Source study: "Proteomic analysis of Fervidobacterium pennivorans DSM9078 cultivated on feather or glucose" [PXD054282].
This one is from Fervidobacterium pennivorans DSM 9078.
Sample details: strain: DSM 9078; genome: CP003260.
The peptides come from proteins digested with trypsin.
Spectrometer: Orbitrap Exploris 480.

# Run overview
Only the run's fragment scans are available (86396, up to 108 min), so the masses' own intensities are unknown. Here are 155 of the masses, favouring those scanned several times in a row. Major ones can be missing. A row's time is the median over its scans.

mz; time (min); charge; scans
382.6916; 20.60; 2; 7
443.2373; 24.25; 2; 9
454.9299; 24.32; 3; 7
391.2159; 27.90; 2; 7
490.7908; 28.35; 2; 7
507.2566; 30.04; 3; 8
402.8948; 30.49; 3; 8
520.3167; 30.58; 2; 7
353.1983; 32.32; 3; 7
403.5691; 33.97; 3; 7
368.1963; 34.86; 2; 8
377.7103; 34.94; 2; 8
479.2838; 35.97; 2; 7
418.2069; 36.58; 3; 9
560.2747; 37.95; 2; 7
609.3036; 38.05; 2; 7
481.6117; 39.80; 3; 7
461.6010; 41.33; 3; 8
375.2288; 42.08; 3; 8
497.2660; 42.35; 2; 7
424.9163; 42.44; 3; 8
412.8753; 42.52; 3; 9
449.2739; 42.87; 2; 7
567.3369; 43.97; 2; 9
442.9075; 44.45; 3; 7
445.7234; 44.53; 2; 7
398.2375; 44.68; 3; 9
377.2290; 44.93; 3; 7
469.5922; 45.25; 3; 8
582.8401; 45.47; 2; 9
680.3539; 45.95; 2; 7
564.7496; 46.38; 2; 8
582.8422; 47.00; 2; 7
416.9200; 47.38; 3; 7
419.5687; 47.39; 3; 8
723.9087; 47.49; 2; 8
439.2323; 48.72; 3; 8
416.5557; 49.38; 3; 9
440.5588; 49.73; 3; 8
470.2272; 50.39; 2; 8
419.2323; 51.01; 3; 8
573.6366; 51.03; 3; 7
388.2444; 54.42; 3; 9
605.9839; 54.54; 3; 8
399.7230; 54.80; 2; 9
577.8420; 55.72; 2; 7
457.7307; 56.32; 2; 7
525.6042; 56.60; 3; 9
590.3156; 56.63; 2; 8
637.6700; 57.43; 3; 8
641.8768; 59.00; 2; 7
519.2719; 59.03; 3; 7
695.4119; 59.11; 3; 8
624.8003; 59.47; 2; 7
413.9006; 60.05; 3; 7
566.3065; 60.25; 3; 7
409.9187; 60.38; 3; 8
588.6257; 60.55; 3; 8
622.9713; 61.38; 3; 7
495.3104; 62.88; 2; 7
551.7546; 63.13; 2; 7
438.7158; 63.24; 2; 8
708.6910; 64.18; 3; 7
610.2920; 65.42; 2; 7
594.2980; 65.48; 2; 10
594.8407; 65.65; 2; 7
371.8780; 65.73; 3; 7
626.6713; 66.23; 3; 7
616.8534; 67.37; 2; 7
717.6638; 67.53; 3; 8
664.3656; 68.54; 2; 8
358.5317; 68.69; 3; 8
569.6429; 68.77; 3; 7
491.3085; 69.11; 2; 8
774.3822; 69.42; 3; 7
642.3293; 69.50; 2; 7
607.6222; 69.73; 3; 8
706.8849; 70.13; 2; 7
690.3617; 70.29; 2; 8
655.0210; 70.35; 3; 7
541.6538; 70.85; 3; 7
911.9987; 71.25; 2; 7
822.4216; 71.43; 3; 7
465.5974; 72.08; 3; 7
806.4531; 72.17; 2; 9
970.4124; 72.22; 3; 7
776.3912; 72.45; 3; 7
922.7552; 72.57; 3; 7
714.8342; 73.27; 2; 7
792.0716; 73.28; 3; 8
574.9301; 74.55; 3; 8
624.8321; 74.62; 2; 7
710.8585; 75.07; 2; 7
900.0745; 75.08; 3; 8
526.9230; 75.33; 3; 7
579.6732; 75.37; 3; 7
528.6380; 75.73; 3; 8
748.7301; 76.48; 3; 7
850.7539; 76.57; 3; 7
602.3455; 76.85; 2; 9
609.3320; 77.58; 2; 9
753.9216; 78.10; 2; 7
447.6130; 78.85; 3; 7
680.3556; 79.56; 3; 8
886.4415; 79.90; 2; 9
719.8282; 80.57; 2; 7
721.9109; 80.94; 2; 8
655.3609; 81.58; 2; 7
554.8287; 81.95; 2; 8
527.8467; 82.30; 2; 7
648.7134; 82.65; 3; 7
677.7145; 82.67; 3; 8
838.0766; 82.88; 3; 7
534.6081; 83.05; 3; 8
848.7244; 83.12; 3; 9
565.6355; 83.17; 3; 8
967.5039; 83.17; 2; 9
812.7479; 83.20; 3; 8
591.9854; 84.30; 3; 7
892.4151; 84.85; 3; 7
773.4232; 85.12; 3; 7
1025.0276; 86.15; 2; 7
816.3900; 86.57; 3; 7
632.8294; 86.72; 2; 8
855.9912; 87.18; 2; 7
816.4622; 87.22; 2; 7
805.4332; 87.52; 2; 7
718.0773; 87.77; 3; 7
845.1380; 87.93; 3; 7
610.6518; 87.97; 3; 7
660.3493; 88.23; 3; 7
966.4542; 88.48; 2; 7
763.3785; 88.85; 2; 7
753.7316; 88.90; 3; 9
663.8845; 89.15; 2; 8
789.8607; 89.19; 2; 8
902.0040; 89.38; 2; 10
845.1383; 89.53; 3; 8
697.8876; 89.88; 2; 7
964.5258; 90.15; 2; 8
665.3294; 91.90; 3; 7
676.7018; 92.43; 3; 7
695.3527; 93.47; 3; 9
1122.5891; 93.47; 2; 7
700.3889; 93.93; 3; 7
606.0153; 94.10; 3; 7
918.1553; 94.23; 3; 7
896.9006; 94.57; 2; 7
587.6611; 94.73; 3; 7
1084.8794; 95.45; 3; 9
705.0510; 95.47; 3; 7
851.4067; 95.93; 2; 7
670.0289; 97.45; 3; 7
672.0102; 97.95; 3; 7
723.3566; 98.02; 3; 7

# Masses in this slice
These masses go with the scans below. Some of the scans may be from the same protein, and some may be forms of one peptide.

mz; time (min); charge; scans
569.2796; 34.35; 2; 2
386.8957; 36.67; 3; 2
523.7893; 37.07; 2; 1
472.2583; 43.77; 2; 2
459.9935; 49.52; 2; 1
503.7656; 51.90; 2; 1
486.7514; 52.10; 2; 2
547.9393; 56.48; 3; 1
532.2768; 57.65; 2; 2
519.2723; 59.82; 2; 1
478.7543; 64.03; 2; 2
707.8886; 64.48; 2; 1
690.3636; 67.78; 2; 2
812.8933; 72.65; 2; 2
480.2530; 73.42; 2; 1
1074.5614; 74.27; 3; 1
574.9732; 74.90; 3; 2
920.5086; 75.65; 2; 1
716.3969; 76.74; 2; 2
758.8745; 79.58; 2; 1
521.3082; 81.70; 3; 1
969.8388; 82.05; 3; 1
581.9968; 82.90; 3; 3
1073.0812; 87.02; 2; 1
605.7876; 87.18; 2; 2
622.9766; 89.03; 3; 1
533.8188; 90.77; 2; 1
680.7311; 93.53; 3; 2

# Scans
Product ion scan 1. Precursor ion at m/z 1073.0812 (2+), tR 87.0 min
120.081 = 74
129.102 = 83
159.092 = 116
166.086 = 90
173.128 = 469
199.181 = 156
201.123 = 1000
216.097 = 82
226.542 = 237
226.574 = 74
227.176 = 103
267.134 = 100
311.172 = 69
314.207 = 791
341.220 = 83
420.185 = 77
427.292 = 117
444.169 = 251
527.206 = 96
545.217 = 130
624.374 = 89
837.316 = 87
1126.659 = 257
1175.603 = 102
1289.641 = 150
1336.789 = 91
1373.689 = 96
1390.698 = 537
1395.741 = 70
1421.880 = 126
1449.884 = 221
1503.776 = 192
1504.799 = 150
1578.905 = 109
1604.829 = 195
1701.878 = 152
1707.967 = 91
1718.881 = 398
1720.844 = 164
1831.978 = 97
Labelled peaks:
- Imm-F, 120.081
- y1, 166.086
- a2, 173.128
- int(LI-CO), 199.181
- b2, 201.123
- int(NT), 216.097
- int(LI), 227.176
- y2, 267.134
- b3, 314.207
- int(LIN), 341.220
- y4-H2O, 420.185
- b4, 427.292
- b6-H2O, 624.374
- b10, 1126.659
- y10, 1175.603
- y11, 1289.641
- b12, 1336.789
- y12-NH3, 1373.689
- y12, 1390.698
- a13, 1421.880
- b13, 1449.884
- y13, 1503.776
- b14, 1578.905
- y14, 1604.829
- b15, 1707.967
- y15, 1718.881
- y16, 1831.978
Putative IDs:
#1 TVLINTITNRPLIEENGTF (very high)

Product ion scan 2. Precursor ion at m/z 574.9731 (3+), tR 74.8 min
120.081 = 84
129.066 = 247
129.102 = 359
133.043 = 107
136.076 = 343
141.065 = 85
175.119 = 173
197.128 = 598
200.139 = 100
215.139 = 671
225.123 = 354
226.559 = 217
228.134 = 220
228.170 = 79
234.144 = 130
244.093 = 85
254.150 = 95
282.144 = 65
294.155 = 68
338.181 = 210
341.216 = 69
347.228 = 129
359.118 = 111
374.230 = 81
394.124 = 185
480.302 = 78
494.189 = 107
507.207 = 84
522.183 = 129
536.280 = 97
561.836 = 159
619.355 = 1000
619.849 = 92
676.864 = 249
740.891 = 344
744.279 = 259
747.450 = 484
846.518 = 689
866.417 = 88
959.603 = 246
Labelled peaks: -
Putative IDs: unknown

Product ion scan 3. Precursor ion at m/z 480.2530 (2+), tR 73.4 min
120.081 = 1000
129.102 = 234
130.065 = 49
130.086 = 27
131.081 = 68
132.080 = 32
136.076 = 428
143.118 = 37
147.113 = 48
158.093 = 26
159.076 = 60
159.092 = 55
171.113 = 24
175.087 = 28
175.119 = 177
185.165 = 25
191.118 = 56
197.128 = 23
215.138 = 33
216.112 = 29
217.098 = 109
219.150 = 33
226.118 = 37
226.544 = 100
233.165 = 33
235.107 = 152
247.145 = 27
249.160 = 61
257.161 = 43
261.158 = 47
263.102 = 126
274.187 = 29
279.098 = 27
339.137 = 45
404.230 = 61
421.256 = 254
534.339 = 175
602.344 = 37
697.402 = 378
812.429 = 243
Labelled peaks:
- Imm-F, 120.081
- Imm-Y, 136.076
- y1-NH3, 158.093
- y1, 175.119
- int(FV-CO), 219.150
- int(IF-CO), 233.165
- a2, 235.107
- int(FV), 247.145
- y2-NH3, 257.161
- int(IF), 261.158
- b2, 263.102
- y2, 274.187
- int(DY), 279.098
- y3-NH3, 404.230
- y3, 421.256
- y4, 534.339
- y5, 697.402
- y6, 812.429
Putative IDs:
#1 FDYIFVR (very high)

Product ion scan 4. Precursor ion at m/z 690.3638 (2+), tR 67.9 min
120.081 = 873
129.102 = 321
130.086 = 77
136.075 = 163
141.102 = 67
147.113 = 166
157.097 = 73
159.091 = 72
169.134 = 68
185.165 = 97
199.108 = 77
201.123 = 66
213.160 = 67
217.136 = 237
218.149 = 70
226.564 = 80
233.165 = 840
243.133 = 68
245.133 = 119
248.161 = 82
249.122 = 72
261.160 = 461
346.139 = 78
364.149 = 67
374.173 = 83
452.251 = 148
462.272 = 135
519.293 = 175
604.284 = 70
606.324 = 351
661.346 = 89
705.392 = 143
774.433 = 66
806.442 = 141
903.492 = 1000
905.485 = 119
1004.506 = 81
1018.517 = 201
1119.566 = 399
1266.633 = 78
Labelled peaks:
- Imm-F, 120.081
- y1-H2O, 129.102
- y1-NH3, 130.086
- y1, 147.113
- int(PT), 199.108
- y2-NH3, 201.123
- y2, 218.149
- a2, 233.165
- int(FT), 249.122
- b2, 261.160
- int(FTD-H2O), 346.139
- int(FTD), 364.149
- y9²⁺, 452.251
- y4, 462.272
- y5, 519.293
- y6, 606.324
- y7, 705.392
- y8, 806.442
- y9, 903.492
- y10, 1018.517
- y11, 1119.566
- y12, 1266.633
Putative IDs:
#1 IFTDPTVSGPFAK (very high)
Probably mixed in: MIEVMISGEQIK (2+, m/z 689.36): b2 245.133, b3 374.173, b5 604.284, y6 661.346, y7 774.433

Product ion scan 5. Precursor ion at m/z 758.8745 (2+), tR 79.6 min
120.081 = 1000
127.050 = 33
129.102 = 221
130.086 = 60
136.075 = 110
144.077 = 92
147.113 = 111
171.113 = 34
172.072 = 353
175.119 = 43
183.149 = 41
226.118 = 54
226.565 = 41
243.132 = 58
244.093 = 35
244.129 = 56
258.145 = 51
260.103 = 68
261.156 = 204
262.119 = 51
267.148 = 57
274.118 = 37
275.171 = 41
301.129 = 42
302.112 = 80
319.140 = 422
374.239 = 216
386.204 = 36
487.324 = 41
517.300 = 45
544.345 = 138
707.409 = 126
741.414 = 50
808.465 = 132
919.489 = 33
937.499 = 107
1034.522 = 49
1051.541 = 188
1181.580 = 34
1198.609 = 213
Labelled peaks:
- Imm-F, 120.081
- y1-H2O, 129.102
- y1-NH3, 130.086
- Imm-Y, 136.075
- a2, 144.077
- y1, 147.113
- int(GI), 171.113
- b2, 172.072
- int(NE), 244.093
- y2-NH3, 244.129
- y2, 261.156
- int(FN), 262.119
- b3-H2O, 301.129
- b3-NH3, 302.112
- b3, 319.140
- y3, 374.239
- y4, 487.324
- y5, 544.345
- y6, 707.409
- y8-H2O, 919.489
- y8, 937.499
- y9-NH3, 1034.522
- y9, 1051.541
- y10-NH3, 1181.580
- y10, 1198.609
Putative IDs:
#1 NGFFNETYGILNK (very high)

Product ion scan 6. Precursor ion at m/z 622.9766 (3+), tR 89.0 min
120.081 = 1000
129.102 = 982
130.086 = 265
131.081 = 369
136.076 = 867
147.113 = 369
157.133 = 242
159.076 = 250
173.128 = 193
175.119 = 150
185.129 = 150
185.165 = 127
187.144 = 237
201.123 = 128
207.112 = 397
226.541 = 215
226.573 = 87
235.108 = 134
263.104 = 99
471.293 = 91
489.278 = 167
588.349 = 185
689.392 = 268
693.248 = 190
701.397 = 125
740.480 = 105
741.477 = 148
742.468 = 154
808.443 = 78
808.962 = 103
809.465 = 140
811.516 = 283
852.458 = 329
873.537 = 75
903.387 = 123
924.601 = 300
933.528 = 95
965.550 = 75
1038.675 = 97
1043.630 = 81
Labelled peaks: -
Putative IDs: no confident match

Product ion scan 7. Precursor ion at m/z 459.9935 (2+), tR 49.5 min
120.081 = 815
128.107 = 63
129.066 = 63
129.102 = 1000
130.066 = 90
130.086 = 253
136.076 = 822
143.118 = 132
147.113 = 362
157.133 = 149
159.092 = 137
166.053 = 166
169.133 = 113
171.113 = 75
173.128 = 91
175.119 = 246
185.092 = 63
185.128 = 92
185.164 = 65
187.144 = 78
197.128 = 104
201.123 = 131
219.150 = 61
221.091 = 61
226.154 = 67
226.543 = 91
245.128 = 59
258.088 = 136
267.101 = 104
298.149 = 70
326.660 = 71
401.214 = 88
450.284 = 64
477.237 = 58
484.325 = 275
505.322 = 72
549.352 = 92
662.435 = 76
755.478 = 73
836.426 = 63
Labelled peaks: -
Putative IDs: not identified

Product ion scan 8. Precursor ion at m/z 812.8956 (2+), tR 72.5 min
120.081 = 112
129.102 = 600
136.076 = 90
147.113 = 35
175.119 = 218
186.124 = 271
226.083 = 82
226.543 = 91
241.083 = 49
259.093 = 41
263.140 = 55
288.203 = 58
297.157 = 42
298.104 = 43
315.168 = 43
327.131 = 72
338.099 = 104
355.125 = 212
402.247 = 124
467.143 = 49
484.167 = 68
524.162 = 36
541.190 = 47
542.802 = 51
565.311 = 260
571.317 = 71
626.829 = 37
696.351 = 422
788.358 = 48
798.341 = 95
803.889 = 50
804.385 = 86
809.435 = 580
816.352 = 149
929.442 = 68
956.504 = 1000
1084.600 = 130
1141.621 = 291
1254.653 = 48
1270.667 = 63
Labelled peaks:
- Imm-F, 120.081
- Imm-Y, 136.076
- y1, 175.119
- int(GK), 186.124
- b2, 226.083
- int(EE-H2O), 241.083
- int(EE), 259.093
- y2, 288.203
- int(EGK-H2O), 297.157
- int(EGK), 315.168
- a3, 327.131
- b3-NH3, 338.099
- b3, 355.125
- y3, 402.247
- b4-NH3, 467.143
- b4, 484.167
- b5-NH3, 524.162
- b5, 541.190
- y8²⁺, 542.802
- y4, 565.311
- y9²⁺, 571.317
- y10-H2O²⁺, 626.829
- y5, 696.351
- a7, 788.358
- b7-H2O, 798.341
- precursor-H2O²⁺, 803.889
- precursor-NH3²⁺, 804.385
- y6, 809.435
- b7, 816.352
- b8, 929.442
- y7, 956.504
- y8, 1084.600
- y9, 1141.621
- y10, 1270.667
Putative IDs:
#1 [-17.0265]-QNEEGKFLMYNIR (very high)

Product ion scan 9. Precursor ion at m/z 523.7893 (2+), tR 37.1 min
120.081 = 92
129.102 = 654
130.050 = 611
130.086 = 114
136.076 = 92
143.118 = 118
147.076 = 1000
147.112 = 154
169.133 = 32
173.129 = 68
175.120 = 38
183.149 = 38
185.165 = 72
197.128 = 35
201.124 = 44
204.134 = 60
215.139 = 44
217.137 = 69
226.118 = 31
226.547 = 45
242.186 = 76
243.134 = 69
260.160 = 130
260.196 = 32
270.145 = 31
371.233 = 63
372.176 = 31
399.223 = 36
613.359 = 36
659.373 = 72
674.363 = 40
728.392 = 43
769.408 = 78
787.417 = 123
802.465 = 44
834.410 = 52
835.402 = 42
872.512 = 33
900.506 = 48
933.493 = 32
Labelled peaks: -
Putative IDs: unassigned

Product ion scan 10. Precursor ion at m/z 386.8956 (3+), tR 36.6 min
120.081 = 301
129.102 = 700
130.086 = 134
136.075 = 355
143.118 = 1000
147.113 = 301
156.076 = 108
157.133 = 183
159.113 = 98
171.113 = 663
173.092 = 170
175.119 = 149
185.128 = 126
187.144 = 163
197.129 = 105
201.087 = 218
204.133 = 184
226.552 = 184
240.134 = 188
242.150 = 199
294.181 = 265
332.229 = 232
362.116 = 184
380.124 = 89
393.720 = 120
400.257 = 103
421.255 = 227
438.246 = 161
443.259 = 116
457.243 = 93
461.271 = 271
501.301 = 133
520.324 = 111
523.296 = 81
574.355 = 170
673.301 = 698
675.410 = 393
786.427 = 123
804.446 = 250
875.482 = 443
Labelled peaks:
- y1-H2O, 129.102
- y1-NH3, 130.086
- a2, 143.118
- y1, 147.113
- int(LA-CO), 157.133
- b2, 171.113
- int(AE-CO), 173.092
- int(LA), 185.128
- int(AE), 201.087
- y2, 204.133
- int(GLA), 242.150
- y3, 332.229
- y7-H2O²⁺, 393.720
- y8²⁺, 438.246
- y4-H2O, 443.259
- y4, 461.271
- y10²⁺, 523.296
- y5, 574.355
- y7-H2O, 786.427
- y7, 804.446
- y8, 875.482
Putative IDs:
#1 LGLAETIEKGK (very high)

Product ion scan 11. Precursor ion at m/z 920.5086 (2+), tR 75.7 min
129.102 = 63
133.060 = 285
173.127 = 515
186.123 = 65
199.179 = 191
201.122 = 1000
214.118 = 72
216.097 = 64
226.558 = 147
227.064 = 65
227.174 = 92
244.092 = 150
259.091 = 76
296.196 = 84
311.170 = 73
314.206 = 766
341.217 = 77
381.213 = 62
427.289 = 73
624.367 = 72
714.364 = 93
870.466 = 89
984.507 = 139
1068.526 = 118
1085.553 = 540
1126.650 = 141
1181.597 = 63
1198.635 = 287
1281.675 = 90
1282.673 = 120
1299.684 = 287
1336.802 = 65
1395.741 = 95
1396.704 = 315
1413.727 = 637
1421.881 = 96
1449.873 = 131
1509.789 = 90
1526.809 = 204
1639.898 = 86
Compared with scan 1, this peptide measures about 305.15 Da lighter. Recurring here: that scan's b2, b3, b4, b10 and b13. Moved by the same mass: that scan's y10 to 870.466 (y7 here), y11 to 984.507 (y8 here), y12 to 1085.553 (y9 here), y13 to 1198.635 (y10 here), y14 to 1299.684 (y11 here).
Labelled peaks:
- y1, 133.060
- a2, 173.127
- int(LI-CO), 199.179
- b2, 201.122
- int(NT), 216.097
- int(LI), 227.174
- y2-H2O, 244.092
- int(EE), 259.091
- b3-H2O, 296.196
- b3, 314.206
- int(LIN), 341.217
- b4, 427.289
- b6-H2O, 624.367
- y6, 714.364
- y7, 870.466
- y8, 984.507
- y9-NH3, 1068.526
- y9, 1085.553
- b10, 1126.650
- y10, 1198.635
- y11-H2O, 1281.675
- y11-H2O iso1, 1282.673
- y11, 1299.684
- y12-NH3, 1396.704
- y12, 1413.727
- a13, 1421.881
- b13, 1449.873
- y13-NH3, 1509.789
- y13, 1526.809
- y14, 1639.898
Putative IDs:
#1 TVLINTITNRPLIEEN (very high)

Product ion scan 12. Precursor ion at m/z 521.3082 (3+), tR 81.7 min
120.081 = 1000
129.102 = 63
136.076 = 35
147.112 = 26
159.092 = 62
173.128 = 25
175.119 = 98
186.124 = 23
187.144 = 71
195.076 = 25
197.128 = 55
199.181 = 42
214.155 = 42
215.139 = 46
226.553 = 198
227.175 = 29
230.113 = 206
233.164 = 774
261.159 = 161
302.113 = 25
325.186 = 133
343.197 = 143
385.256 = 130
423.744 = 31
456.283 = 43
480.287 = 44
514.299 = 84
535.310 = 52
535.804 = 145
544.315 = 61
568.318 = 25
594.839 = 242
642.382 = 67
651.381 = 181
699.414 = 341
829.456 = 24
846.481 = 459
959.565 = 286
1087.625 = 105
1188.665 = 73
Labelled peaks:
- Imm-F, 120.081
- y1, 175.119
- int(GK), 186.124
- int(IT-CO), 187.144
- int(IT-H2O), 197.128
- int(II-CO), 199.181
- int(IT), 215.139
- int(II), 227.175
- int(TQ), 230.113
- a2, 233.164
- b2, 261.159
- int(ITQ-H2O), 325.186
- int(ITQ), 343.197
- y3, 385.256
- y7²⁺, 423.744
- int(IITQ), 456.283
- y8²⁺, 480.287
- y4, 514.299
- y9-H2O²⁺, 535.310
- y9-NH3²⁺, 535.804
- y9²⁺, 544.315
- y10²⁺, 594.839
- y11²⁺, 651.381
- y6, 699.414
- y7-NH3, 829.456
- y7, 846.481
- y8, 959.565
- y9, 1087.625
- y10, 1188.665
Putative IDs:
#1 FIITQLFGKEPIR (low)
#2 FIITQIFGKEPIR (low)
Leucine and isoleucine cannot be told apart here.

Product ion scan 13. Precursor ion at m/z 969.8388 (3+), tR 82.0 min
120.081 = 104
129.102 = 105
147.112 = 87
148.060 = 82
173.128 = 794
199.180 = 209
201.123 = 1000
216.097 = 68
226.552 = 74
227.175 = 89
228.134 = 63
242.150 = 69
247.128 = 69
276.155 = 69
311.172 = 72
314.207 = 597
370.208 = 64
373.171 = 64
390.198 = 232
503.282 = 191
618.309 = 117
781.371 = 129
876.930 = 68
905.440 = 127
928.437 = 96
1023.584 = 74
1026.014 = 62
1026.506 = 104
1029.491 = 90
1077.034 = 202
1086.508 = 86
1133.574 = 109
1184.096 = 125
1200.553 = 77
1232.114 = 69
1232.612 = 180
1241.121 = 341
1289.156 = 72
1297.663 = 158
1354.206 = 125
Relative to scan 1, this peptide measures about 762.35 Da heavier. Shared peaks include scan 1's b2 and b3. Moved by the same mass: scan 1's y1 to 928.437 (y7 here), y2 to 1029.491 (y8 here).
Labelled peaks:
- Imm-F, 120.081
- y1-H2O, 129.102
- y1, 147.112
- a2, 173.128
- int(LI-CO), 199.180
- b2, 201.123
- int(NT), 216.097
- int(LI), 227.175
- int(IN), 228.134
- y2, 276.155
- b3, 314.207
- y3-NH3, 373.171
- y3, 390.198
- y4, 503.282
- y5, 618.309
- y6, 781.371
- y7, 928.437
- y17²⁺, 1026.506
- y8, 1029.491
- y18²⁺, 1077.034
- y9, 1086.508
- y19²⁺, 1133.574
- y20²⁺, 1184.096
- y10, 1200.553
- y21-H2O²⁺, 1232.114
- y21-NH3²⁺, 1232.612
- y21²⁺, 1241.121
- y22-NH3²⁺, 1289.156
- y22²⁺, 1297.663
- y23²⁺, 1354.206
Putative IDs:
#1 TVLINTITNRPLIEENGTFYDINEK (very high)

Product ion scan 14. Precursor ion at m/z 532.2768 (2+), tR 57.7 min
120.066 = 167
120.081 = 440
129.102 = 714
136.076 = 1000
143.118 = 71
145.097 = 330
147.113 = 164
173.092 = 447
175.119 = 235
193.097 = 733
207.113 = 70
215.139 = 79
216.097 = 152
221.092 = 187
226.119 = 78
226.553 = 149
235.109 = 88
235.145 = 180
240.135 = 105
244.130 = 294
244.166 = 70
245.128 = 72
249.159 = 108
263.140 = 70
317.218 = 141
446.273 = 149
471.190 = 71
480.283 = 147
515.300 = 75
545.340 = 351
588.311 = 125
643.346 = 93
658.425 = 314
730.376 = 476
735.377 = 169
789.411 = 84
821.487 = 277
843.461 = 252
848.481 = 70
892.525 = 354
Labelled peaks:
- y1-H2O, 129.102
- Imm-Y, 136.076
- y1, 147.113
- a2, 193.097
- b2, 221.092
- y3, 317.218
- int(SYYG), 471.190
- y4, 480.283
- y5, 643.346
- y6, 730.376
- y7, 843.461
Putative IDs:
#1 GYISYYGLK (very high)

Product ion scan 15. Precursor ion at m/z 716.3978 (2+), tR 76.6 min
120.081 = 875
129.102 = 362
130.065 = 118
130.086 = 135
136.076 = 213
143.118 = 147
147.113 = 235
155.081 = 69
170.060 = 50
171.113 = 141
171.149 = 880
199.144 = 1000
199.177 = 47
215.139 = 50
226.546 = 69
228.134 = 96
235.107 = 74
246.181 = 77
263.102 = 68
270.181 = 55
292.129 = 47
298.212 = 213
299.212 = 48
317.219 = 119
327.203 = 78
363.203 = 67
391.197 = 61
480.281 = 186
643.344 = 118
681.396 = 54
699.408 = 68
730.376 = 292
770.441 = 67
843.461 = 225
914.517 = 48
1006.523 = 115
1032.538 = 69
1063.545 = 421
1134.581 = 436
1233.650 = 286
Against scan 14, this peptide measures about 368.24 Da heavier. Shared peaks include that scan's y1, y3, y4, y5, y6 and y7.
Labelled peaks:
- y1-H2O, 129.102
- y1-NH3, 130.086
- Imm-Y, 136.076
- int(VA-CO), 143.118
- y1, 147.113
- int(VA), 171.113
- a2, 171.149
- b2, 199.144
- int(VAG), 228.134
- int(VVA), 270.181
- int(AGY), 292.129
- b3, 298.212
- y3, 317.219
- int(VVAG), 327.203
- int(VAGY), 391.197
- y4, 480.281
- y5, 643.344
- y6, 730.376
- y7, 843.461
- y8, 1006.523
- y9, 1063.545
- y10, 1134.581
- y11, 1233.650
Putative IDs:
#1 VVVAGYISYYGLK (very high)

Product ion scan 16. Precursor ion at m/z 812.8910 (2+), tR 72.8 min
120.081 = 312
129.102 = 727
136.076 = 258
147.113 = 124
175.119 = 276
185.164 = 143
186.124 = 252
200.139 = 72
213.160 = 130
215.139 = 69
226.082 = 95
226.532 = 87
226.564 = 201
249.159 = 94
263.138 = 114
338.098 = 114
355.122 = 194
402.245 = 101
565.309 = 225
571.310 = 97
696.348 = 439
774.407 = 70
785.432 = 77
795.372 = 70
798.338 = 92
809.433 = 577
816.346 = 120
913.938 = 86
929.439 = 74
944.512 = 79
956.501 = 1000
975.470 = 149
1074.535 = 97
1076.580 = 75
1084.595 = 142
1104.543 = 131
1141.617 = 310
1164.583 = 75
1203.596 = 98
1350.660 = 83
Same precursor as scan 8 and at about the same time. Shared peaks include scan 8's y3, y4, y5, y6, y7, y8, y9 and y9²⁺.
Labelled peaks:
- Imm-F, 120.081
- Imm-Y, 136.076
- y1, 175.119
- int(GK), 186.124
- b2, 226.082
- b3-NH3, 338.098
- b3, 355.122
- y3, 402.245
- y4, 565.309
- y9²⁺, 571.310
- y5, 696.348
- b7-H2O, 798.338
- y6, 809.433
- b7, 816.346
- b8, 929.439
- y7, 956.501
- y8, 1084.595
- y9, 1141.617
Putative IDs:
#1 [-17.0265]-QNEEGKFLMYNIR (very high)

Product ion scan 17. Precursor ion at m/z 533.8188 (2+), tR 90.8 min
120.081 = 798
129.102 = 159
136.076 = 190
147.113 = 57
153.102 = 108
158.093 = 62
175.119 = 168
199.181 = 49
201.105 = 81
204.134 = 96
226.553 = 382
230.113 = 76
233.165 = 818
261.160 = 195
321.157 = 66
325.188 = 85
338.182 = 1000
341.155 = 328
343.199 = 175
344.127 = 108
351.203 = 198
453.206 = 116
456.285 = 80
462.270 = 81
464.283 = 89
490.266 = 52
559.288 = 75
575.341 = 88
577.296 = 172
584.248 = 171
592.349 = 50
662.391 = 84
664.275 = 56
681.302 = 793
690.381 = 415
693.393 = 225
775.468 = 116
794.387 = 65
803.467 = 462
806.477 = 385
Labelled peaks:
- Imm-F, 120.081
- y1-H2O, 129.102
- y1, 147.113
- y2, 204.134
- a2, 233.165
- b2, 261.160
- int(ITQ-H2O), 325.188
- int(ITQ), 343.199
- y3, 351.203
- int(IITQ), 456.285
- y4, 464.283
- int(TQLF), 490.266
- y5, 592.349
- y6, 693.393
- y7, 806.477
Putative IDs:
#1 FIITQLFGK (low)
#2 FIITQIFGK (low)
Leucine and isoleucine cannot be told apart here.
Probably mixed in: KGYLDLLIPMDYR (3+, m/z 532.95): y1 175.119, y2 338.182, y3 453.206, b4 462.270, b5 577.296, y4 584.248, y5 681.302, b6 690.381, y6 794.387, b7 803.467

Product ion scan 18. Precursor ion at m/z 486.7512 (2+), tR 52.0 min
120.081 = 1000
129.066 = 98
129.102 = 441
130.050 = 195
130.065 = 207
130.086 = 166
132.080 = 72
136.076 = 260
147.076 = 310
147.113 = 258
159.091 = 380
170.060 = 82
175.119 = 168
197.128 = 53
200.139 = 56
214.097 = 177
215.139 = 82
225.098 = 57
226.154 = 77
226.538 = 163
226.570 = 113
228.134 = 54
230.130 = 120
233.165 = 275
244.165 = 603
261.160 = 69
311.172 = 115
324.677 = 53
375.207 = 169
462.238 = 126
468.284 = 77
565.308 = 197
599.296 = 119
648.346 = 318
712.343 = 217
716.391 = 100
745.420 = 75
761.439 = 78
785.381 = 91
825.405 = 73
Labelled peaks:
- Imm-F, 120.081
- Imm-Y, 136.076
- y1, 175.119
- a2, 233.165
- b2, 261.160
- y4, 565.308
- y5-CH4SO, 648.346
- y5, 712.343
Putative IDs:
#1 FLM[+15.9949]YNIR (low)

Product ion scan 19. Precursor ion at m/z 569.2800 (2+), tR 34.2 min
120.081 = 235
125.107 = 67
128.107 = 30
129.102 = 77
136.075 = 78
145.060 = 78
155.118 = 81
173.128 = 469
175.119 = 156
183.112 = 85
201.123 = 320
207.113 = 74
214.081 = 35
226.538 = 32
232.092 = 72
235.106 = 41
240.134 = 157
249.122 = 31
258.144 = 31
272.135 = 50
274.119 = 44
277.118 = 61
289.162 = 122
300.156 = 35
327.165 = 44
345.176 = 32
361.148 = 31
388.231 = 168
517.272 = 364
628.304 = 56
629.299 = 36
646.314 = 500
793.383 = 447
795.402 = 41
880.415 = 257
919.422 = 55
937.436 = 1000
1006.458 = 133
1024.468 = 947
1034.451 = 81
Labelled peaks:
- Imm-F, 120.081
- int(SG), 145.060
- a2, 173.128
- y1, 175.119
- b2-H2O, 183.112
- b2, 201.123
- int(SF-CO), 207.113
- int(SGS-H2O), 214.081
- int(SGS), 232.092
- int(SF), 235.106
- b3-H2O, 240.134
- int(FE-CO), 249.122
- b3, 258.144
- y2-NH3, 272.135
- int(FE), 277.118
- y2, 289.162
- b4-H2O, 327.165
- b4, 345.176
- y3, 388.231
- y4, 517.272
- y5-H2O, 628.304
- y5, 646.314
- y6, 793.383
- y7, 880.415
- y8-H2O, 919.422
- y8, 937.436
- y9-H2O, 1006.458
- y9, 1024.468
Putative IDs:
#1 LSGSFEEVNR (very high)

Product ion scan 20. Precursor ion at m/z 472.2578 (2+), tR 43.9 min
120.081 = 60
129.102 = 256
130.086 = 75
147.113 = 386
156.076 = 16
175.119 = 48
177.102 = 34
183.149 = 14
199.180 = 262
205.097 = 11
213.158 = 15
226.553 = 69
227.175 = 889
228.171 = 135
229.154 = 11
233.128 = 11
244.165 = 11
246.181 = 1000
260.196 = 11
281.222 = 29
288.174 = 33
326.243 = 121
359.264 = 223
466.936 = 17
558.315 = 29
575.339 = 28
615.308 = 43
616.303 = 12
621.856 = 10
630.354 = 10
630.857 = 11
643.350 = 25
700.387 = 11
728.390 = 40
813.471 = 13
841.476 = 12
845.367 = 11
Labelled peaks: -
Putative IDs: unknown

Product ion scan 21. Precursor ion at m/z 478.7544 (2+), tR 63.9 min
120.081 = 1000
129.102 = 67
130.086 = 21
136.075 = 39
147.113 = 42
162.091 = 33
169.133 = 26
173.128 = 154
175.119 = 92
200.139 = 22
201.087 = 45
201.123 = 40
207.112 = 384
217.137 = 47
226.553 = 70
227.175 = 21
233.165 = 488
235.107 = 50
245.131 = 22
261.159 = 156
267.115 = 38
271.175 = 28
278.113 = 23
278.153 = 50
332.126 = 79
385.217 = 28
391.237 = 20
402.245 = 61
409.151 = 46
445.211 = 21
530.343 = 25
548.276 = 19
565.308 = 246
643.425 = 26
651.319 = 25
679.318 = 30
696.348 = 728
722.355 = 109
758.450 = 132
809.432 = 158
Compared with scan 16, the neutral mass is about 668.27 Da lighter. Shared peaks include scan 16's y1, y3, y4, y5 and y6. Shifted by that mass: that scan's b8 to 261.159 (b2 here).
Labelled peaks:
- Imm-F, 120.081
- Imm-Y, 136.075
- y1, 175.119
- int(LM-CO), 217.137
- a2, 233.165
- int(LM), 245.131
- b2, 261.159
- y2-NH3, 271.175
- int(YN), 278.113
- y3-NH3, 385.217
- y3, 402.245
- int(MYN), 409.151
- y4-NH3, 548.276
- y4, 565.308
- y5-NH3, 679.318
- y5, 696.348
- y6, 809.432
Putative IDs:
#1 FLMYNIR (high)

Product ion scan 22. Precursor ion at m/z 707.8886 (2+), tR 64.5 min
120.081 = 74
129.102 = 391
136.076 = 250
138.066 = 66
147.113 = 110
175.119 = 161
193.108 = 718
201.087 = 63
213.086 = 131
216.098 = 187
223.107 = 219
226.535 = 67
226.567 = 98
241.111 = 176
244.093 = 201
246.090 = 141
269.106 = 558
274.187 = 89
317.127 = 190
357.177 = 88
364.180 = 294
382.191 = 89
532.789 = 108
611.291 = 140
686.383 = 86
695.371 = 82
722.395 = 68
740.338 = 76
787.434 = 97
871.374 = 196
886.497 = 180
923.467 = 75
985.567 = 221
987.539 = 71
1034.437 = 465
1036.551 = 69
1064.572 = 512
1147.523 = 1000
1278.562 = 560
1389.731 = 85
Labelled peaks:
- y1, 175.119
- b2, 246.090
- y2, 274.187
- b3, 317.127
- y6, 686.383
- y7, 787.434
- y8, 886.497
- y9, 985.567
Putative IDs:
#1 MNAIVVTPVTDVR (high)

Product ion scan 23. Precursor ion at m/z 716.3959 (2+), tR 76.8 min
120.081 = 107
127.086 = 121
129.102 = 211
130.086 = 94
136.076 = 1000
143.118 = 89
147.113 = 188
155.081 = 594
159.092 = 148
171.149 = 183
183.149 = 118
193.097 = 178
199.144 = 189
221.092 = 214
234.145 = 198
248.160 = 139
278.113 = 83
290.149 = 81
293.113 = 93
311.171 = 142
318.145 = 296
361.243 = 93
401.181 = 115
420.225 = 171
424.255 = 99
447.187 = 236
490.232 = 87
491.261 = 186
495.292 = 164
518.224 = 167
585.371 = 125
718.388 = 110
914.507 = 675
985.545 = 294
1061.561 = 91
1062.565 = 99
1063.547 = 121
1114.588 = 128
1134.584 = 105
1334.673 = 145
The same precursor as scan 15 and at about the same time. Shared peaks include that scan's b2, y1, y9 and y10.
Labelled peaks:
- y1-H2O, 129.102
- y1-NH3, 130.086
- Imm-Y, 136.076
- y1, 147.113
- a2, 171.149
- b2, 199.144
- y9, 1063.547
- y10, 1134.584
Putative IDs:
#1 VVVAGYISYYGLK (high)

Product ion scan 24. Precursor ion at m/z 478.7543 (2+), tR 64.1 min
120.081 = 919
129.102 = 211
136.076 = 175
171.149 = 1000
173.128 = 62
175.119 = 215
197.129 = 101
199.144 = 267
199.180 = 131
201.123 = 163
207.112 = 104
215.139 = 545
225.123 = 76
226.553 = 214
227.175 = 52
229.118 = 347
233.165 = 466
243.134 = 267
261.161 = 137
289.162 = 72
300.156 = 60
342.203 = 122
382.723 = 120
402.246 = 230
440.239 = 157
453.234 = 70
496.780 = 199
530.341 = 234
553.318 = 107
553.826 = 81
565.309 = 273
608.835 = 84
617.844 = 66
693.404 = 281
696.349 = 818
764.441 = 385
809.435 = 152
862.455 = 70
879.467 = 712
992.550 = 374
Same precursor as scan 21 and at about the same time. Shared peaks include that scan's b2, y1, y3, y4, y5 and y6.
Labelled peaks:
- Imm-F, 120.081
- Imm-Y, 136.076
- y1, 175.119
- a2, 233.165
- b2, 261.161
- y3, 402.246
- y4, 565.309
- y5, 696.349
- y6, 809.435
Putative IDs:
#1 FLMYNIR (high)
Probably mixed in: VVELLDAYKLNR (3+, m/z 478.28): b2 199.144, y2 289.162, y4 530.341, y5 693.404, y6 764.441, y7 879.467, y8 992.550

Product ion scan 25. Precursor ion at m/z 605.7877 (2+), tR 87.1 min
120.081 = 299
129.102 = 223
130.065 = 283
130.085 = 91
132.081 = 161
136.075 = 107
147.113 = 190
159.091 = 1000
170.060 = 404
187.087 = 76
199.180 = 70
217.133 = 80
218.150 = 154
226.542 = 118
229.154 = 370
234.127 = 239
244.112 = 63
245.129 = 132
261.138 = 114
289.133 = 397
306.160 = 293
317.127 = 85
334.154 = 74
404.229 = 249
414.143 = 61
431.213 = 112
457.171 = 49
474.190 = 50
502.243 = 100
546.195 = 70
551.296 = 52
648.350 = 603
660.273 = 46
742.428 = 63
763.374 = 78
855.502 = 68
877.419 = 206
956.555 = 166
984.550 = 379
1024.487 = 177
Labelled peaks:
- Imm-F, 120.081
- y1-H2O, 129.102
- y1-NH3, 130.085
- y1, 147.113
- Imm-W, 159.091
- int(PF-CO), 217.133
- y2, 218.150
- int(PF), 245.129
- a2, 306.160
- b2, 334.154
- y3, 404.229
- int(PFWA), 502.243
- b4-NH3, 546.195
- y4, 551.296
- y5, 648.350
- b5, 660.273
- y6, 763.374
- y7, 877.419
- y8, 1024.487
Putative IDs:
#1 WFNDPFWAK (very high)

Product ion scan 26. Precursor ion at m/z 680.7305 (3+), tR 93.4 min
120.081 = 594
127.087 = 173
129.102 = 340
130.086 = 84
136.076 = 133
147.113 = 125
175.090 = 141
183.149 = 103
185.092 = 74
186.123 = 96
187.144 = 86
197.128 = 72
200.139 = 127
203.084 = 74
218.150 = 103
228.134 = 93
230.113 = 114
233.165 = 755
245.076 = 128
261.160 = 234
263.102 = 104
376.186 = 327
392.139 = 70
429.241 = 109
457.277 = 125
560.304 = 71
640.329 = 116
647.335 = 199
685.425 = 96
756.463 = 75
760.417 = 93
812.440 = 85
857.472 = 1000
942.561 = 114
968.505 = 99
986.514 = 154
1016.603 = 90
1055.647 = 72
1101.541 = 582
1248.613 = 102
Labelled peaks: -
Putative IDs: unknown

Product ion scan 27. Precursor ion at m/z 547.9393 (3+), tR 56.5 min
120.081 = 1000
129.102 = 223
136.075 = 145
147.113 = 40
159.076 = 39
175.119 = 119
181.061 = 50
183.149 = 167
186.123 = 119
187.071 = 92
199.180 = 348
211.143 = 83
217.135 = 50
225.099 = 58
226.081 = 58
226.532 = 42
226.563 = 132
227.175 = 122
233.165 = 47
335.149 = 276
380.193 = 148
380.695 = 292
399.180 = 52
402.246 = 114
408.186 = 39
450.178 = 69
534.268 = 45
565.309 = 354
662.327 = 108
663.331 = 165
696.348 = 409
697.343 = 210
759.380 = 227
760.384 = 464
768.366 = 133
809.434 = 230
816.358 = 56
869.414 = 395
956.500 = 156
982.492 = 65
Relative to scan 8, the neutral mass is about 17.02 Da heavier. The peaks in common include scan 8's y1, y3, y4, y5, y6 and y7.
Labelled peaks:
- Imm-F, 120.081
- Imm-Y, 136.075
- int(EG-CO), 159.076
- y1, 175.119
- int(GK), 186.123
- int(EG), 187.071
- b2-H2O, 225.099
- b2-NH3, 226.081
- b6-NH3²⁺, 335.149
- y3, 402.246
- b7-H2O²⁺, 408.186
- y4, 565.309
- y5, 696.348
- y6, 809.434
- b7-NH3, 816.358
- y7, 956.500
Putative IDs:
#1 QNEEGKFLMYNIR (very high)

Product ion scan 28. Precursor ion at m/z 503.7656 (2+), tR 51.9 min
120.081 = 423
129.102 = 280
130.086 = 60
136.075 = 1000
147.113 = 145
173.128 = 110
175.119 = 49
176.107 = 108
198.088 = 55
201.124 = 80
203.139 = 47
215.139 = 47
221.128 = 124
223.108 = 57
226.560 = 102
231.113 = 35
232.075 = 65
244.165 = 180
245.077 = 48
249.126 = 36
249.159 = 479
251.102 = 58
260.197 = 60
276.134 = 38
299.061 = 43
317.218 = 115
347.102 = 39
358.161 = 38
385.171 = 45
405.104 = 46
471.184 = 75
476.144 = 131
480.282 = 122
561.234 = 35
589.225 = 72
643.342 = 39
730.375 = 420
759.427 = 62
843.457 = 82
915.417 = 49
Relative to scan 14, the neutral mass is about 57.02 Da lighter. Recurring here: scan 14's y1, y3, y4, y5, y6 and y7.
Labelled peaks:
- y1-H2O, 129.102
- y1-NH3, 130.086
- Imm-Y, 136.075
- y1, 147.113
- int(IS-CO), 173.128
- int(IS), 201.124
- int(SY-CO), 223.108
- a2, 249.159
- int(SY), 251.102
- y2, 260.197
- y3, 317.218
- int(SYYG), 471.184
- y4, 480.282
- y5, 643.342
- y6, 730.375
- y7, 843.457
Putative IDs:
#1 YISYYGLK (very high)

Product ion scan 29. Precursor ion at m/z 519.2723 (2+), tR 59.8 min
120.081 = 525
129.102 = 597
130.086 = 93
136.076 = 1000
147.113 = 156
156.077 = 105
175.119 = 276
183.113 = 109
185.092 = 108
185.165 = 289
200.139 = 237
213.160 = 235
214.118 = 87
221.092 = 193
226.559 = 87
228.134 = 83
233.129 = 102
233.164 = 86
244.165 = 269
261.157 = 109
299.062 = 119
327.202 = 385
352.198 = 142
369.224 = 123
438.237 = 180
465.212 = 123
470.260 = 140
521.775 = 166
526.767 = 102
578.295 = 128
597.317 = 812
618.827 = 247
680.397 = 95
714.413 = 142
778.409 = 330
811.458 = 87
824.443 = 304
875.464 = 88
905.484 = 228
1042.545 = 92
Labelled peaks: -
Putative IDs: not identified

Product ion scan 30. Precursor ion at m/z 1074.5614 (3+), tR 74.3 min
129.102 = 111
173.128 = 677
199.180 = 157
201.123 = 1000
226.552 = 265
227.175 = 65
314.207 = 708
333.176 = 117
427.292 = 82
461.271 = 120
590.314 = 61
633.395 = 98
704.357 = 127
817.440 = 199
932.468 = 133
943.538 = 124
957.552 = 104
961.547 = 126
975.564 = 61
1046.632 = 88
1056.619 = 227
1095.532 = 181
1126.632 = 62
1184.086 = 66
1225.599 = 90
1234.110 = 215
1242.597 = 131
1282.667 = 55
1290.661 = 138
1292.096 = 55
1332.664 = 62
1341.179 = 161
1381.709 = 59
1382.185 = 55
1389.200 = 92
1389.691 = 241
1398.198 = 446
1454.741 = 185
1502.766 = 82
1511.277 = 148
Against scan 13, this peptide measures about 314.17 Da heavier. Shared peaks include scan 13's b2 and b3. Shifted by that mass: that scan's y1 to 461.271 (y4 here), y2 to 590.314 (y5 here), y3 to 704.357 (y6 here), y4 to 817.440 (y7 here), y5 to 932.468 (y8 here).
Labelled peaks:
- y1-H2O, 129.102
- a2, 173.128
- int(LI-CO), 199.180
- b2, 201.123
- int(LI), 227.175
- b3, 314.207
- y3, 333.176
- b4, 427.292
- y4, 461.271
- y5, 590.314
- y6, 704.357
- y7, 817.440
- y8, 932.468
- y9, 1095.532
- y21-NH3²⁺, 1225.599
- y21²⁺, 1234.110
- y10, 1242.597
- y22²⁺, 1290.661
- y23-NH3²⁺, 1332.664
- y23²⁺, 1341.179
- y24-H2O²⁺, 1389.200
- y24-NH3²⁺, 1389.691
- y24²⁺, 1398.198
- y25²⁺, 1454.741
- y26-NH3²⁺, 1502.766
- y26²⁺, 1511.277
Putative IDs:
#1 TVLINTITNRPLIEENGTFYDINEKGEK (very high)

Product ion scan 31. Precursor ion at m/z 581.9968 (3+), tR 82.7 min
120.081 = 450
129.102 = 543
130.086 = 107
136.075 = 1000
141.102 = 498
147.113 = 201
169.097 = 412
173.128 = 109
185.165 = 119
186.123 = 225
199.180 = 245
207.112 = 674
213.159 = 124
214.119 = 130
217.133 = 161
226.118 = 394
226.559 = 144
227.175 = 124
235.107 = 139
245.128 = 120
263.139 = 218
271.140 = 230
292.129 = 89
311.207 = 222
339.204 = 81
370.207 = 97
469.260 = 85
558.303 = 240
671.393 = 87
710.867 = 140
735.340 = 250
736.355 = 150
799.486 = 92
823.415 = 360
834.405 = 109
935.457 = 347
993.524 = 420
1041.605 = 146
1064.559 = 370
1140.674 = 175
Labelled peaks: -
Putative IDs: no reliable match

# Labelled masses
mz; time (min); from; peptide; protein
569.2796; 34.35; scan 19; LSGSFEEVNR; Maltose/maltodextrin transport system permease protein (H9UC50)
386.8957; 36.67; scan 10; LGLAETIEKGK; Maltose/maltodextrin transport system permease protein (H9UC50)
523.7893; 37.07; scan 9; unlabelled; -
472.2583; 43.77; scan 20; unlabelled; -
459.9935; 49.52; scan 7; unlabelled; -
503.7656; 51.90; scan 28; YISYYGLK; Maltose/maltodextrin transport system permease protein (H9UC50)
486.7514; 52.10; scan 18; FLM[+15.9949]YNIR (only a guess); Maltose/maltodextrin transport system permease protein (H9UC50), if the peptide is right
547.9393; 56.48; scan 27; QNEEGKFLMYNIR; Maltose/maltodextrin transport system permease protein (H9UC50)
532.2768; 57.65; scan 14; GYISYYGLK; Maltose/maltodextrin transport system permease protein (H9UC50)
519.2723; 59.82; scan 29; unlabelled; -
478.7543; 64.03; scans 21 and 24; FLMYNIR; Maltose/maltodextrin transport system permease protein (H9UC50)
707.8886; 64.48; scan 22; MNAIVVTPVTDVR; Cell wall-associated hydrolase, invasion-associated protein (H9UCR0)
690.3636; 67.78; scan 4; IFTDPTVSGPFAK; Maltose/maltodextrin transport system permease protein (H9UC50)
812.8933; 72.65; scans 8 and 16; [-17.0265]-QNEEGKFLMYNIR; Maltose/maltodextrin transport system permease protein (H9UC50)
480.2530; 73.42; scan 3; FDYIFVR; Cell wall-associated hydrolase, invasion-associated protein (H9UCR0)
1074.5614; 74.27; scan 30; TVLINTITNRPLIEENGTFYDINEKGEK; Maltose/maltodextrin transport system permease protein (H9UC50)
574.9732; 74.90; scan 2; unlabelled; -
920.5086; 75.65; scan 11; TVLINTITNRPLIEEN; Maltose/maltodextrin transport system permease protein (H9UC50)
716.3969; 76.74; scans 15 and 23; VVVAGYISYYGLK; Maltose/maltodextrin transport system permease protein (H9UC50)
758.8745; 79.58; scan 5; NGFFNETYGILNK; Maltose/maltodextrin transport system permease protein (H9UC50)
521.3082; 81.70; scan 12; FIITQLFGKEPIR (I or L uncertain); Maltose/maltodextrin transport system permease protein (H9UC50)
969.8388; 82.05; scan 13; TVLINTITNRPLIEENGTFYDINEK; Maltose/maltodextrin transport system permease protein (H9UC50)
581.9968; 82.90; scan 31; unlabelled; -
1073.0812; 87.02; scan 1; TVLINTITNRPLIEENGTF; Maltose/maltodextrin transport system permease protein (H9UC50)
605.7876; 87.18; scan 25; WFNDPFWAK; Maltose/maltodextrin transport system permease protein (H9UC50)
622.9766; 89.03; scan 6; unlabelled; -
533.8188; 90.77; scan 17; FIITQLFGK (I or L uncertain); Maltose/maltodextrin transport system permease protein (H9UC50)
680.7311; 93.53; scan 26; unlabelled; -

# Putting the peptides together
- Scans 1, 4, 5, 8, 10, 11, 12, 13, 14, 15, 16, 17, 19, 21, 23, 24, 25, 27, 28 and 30: 16 peptides of Maltose/maltodextrin transport system permease protein (Ferpe_0983, H9UC50). These scans cover residues 238-250, 255-265, 270-310, 315-327, 386-420 and 559-568 of its 568 residues. Scan 18 may belong here too.
- Scans 3 and 22: 2 peptides of Cell wall-associated hydrolase, invasion-associated protein (Ferpe_1215, H9UCR0). These scans cover residues 13-25 and 56-62 of its 267 residues.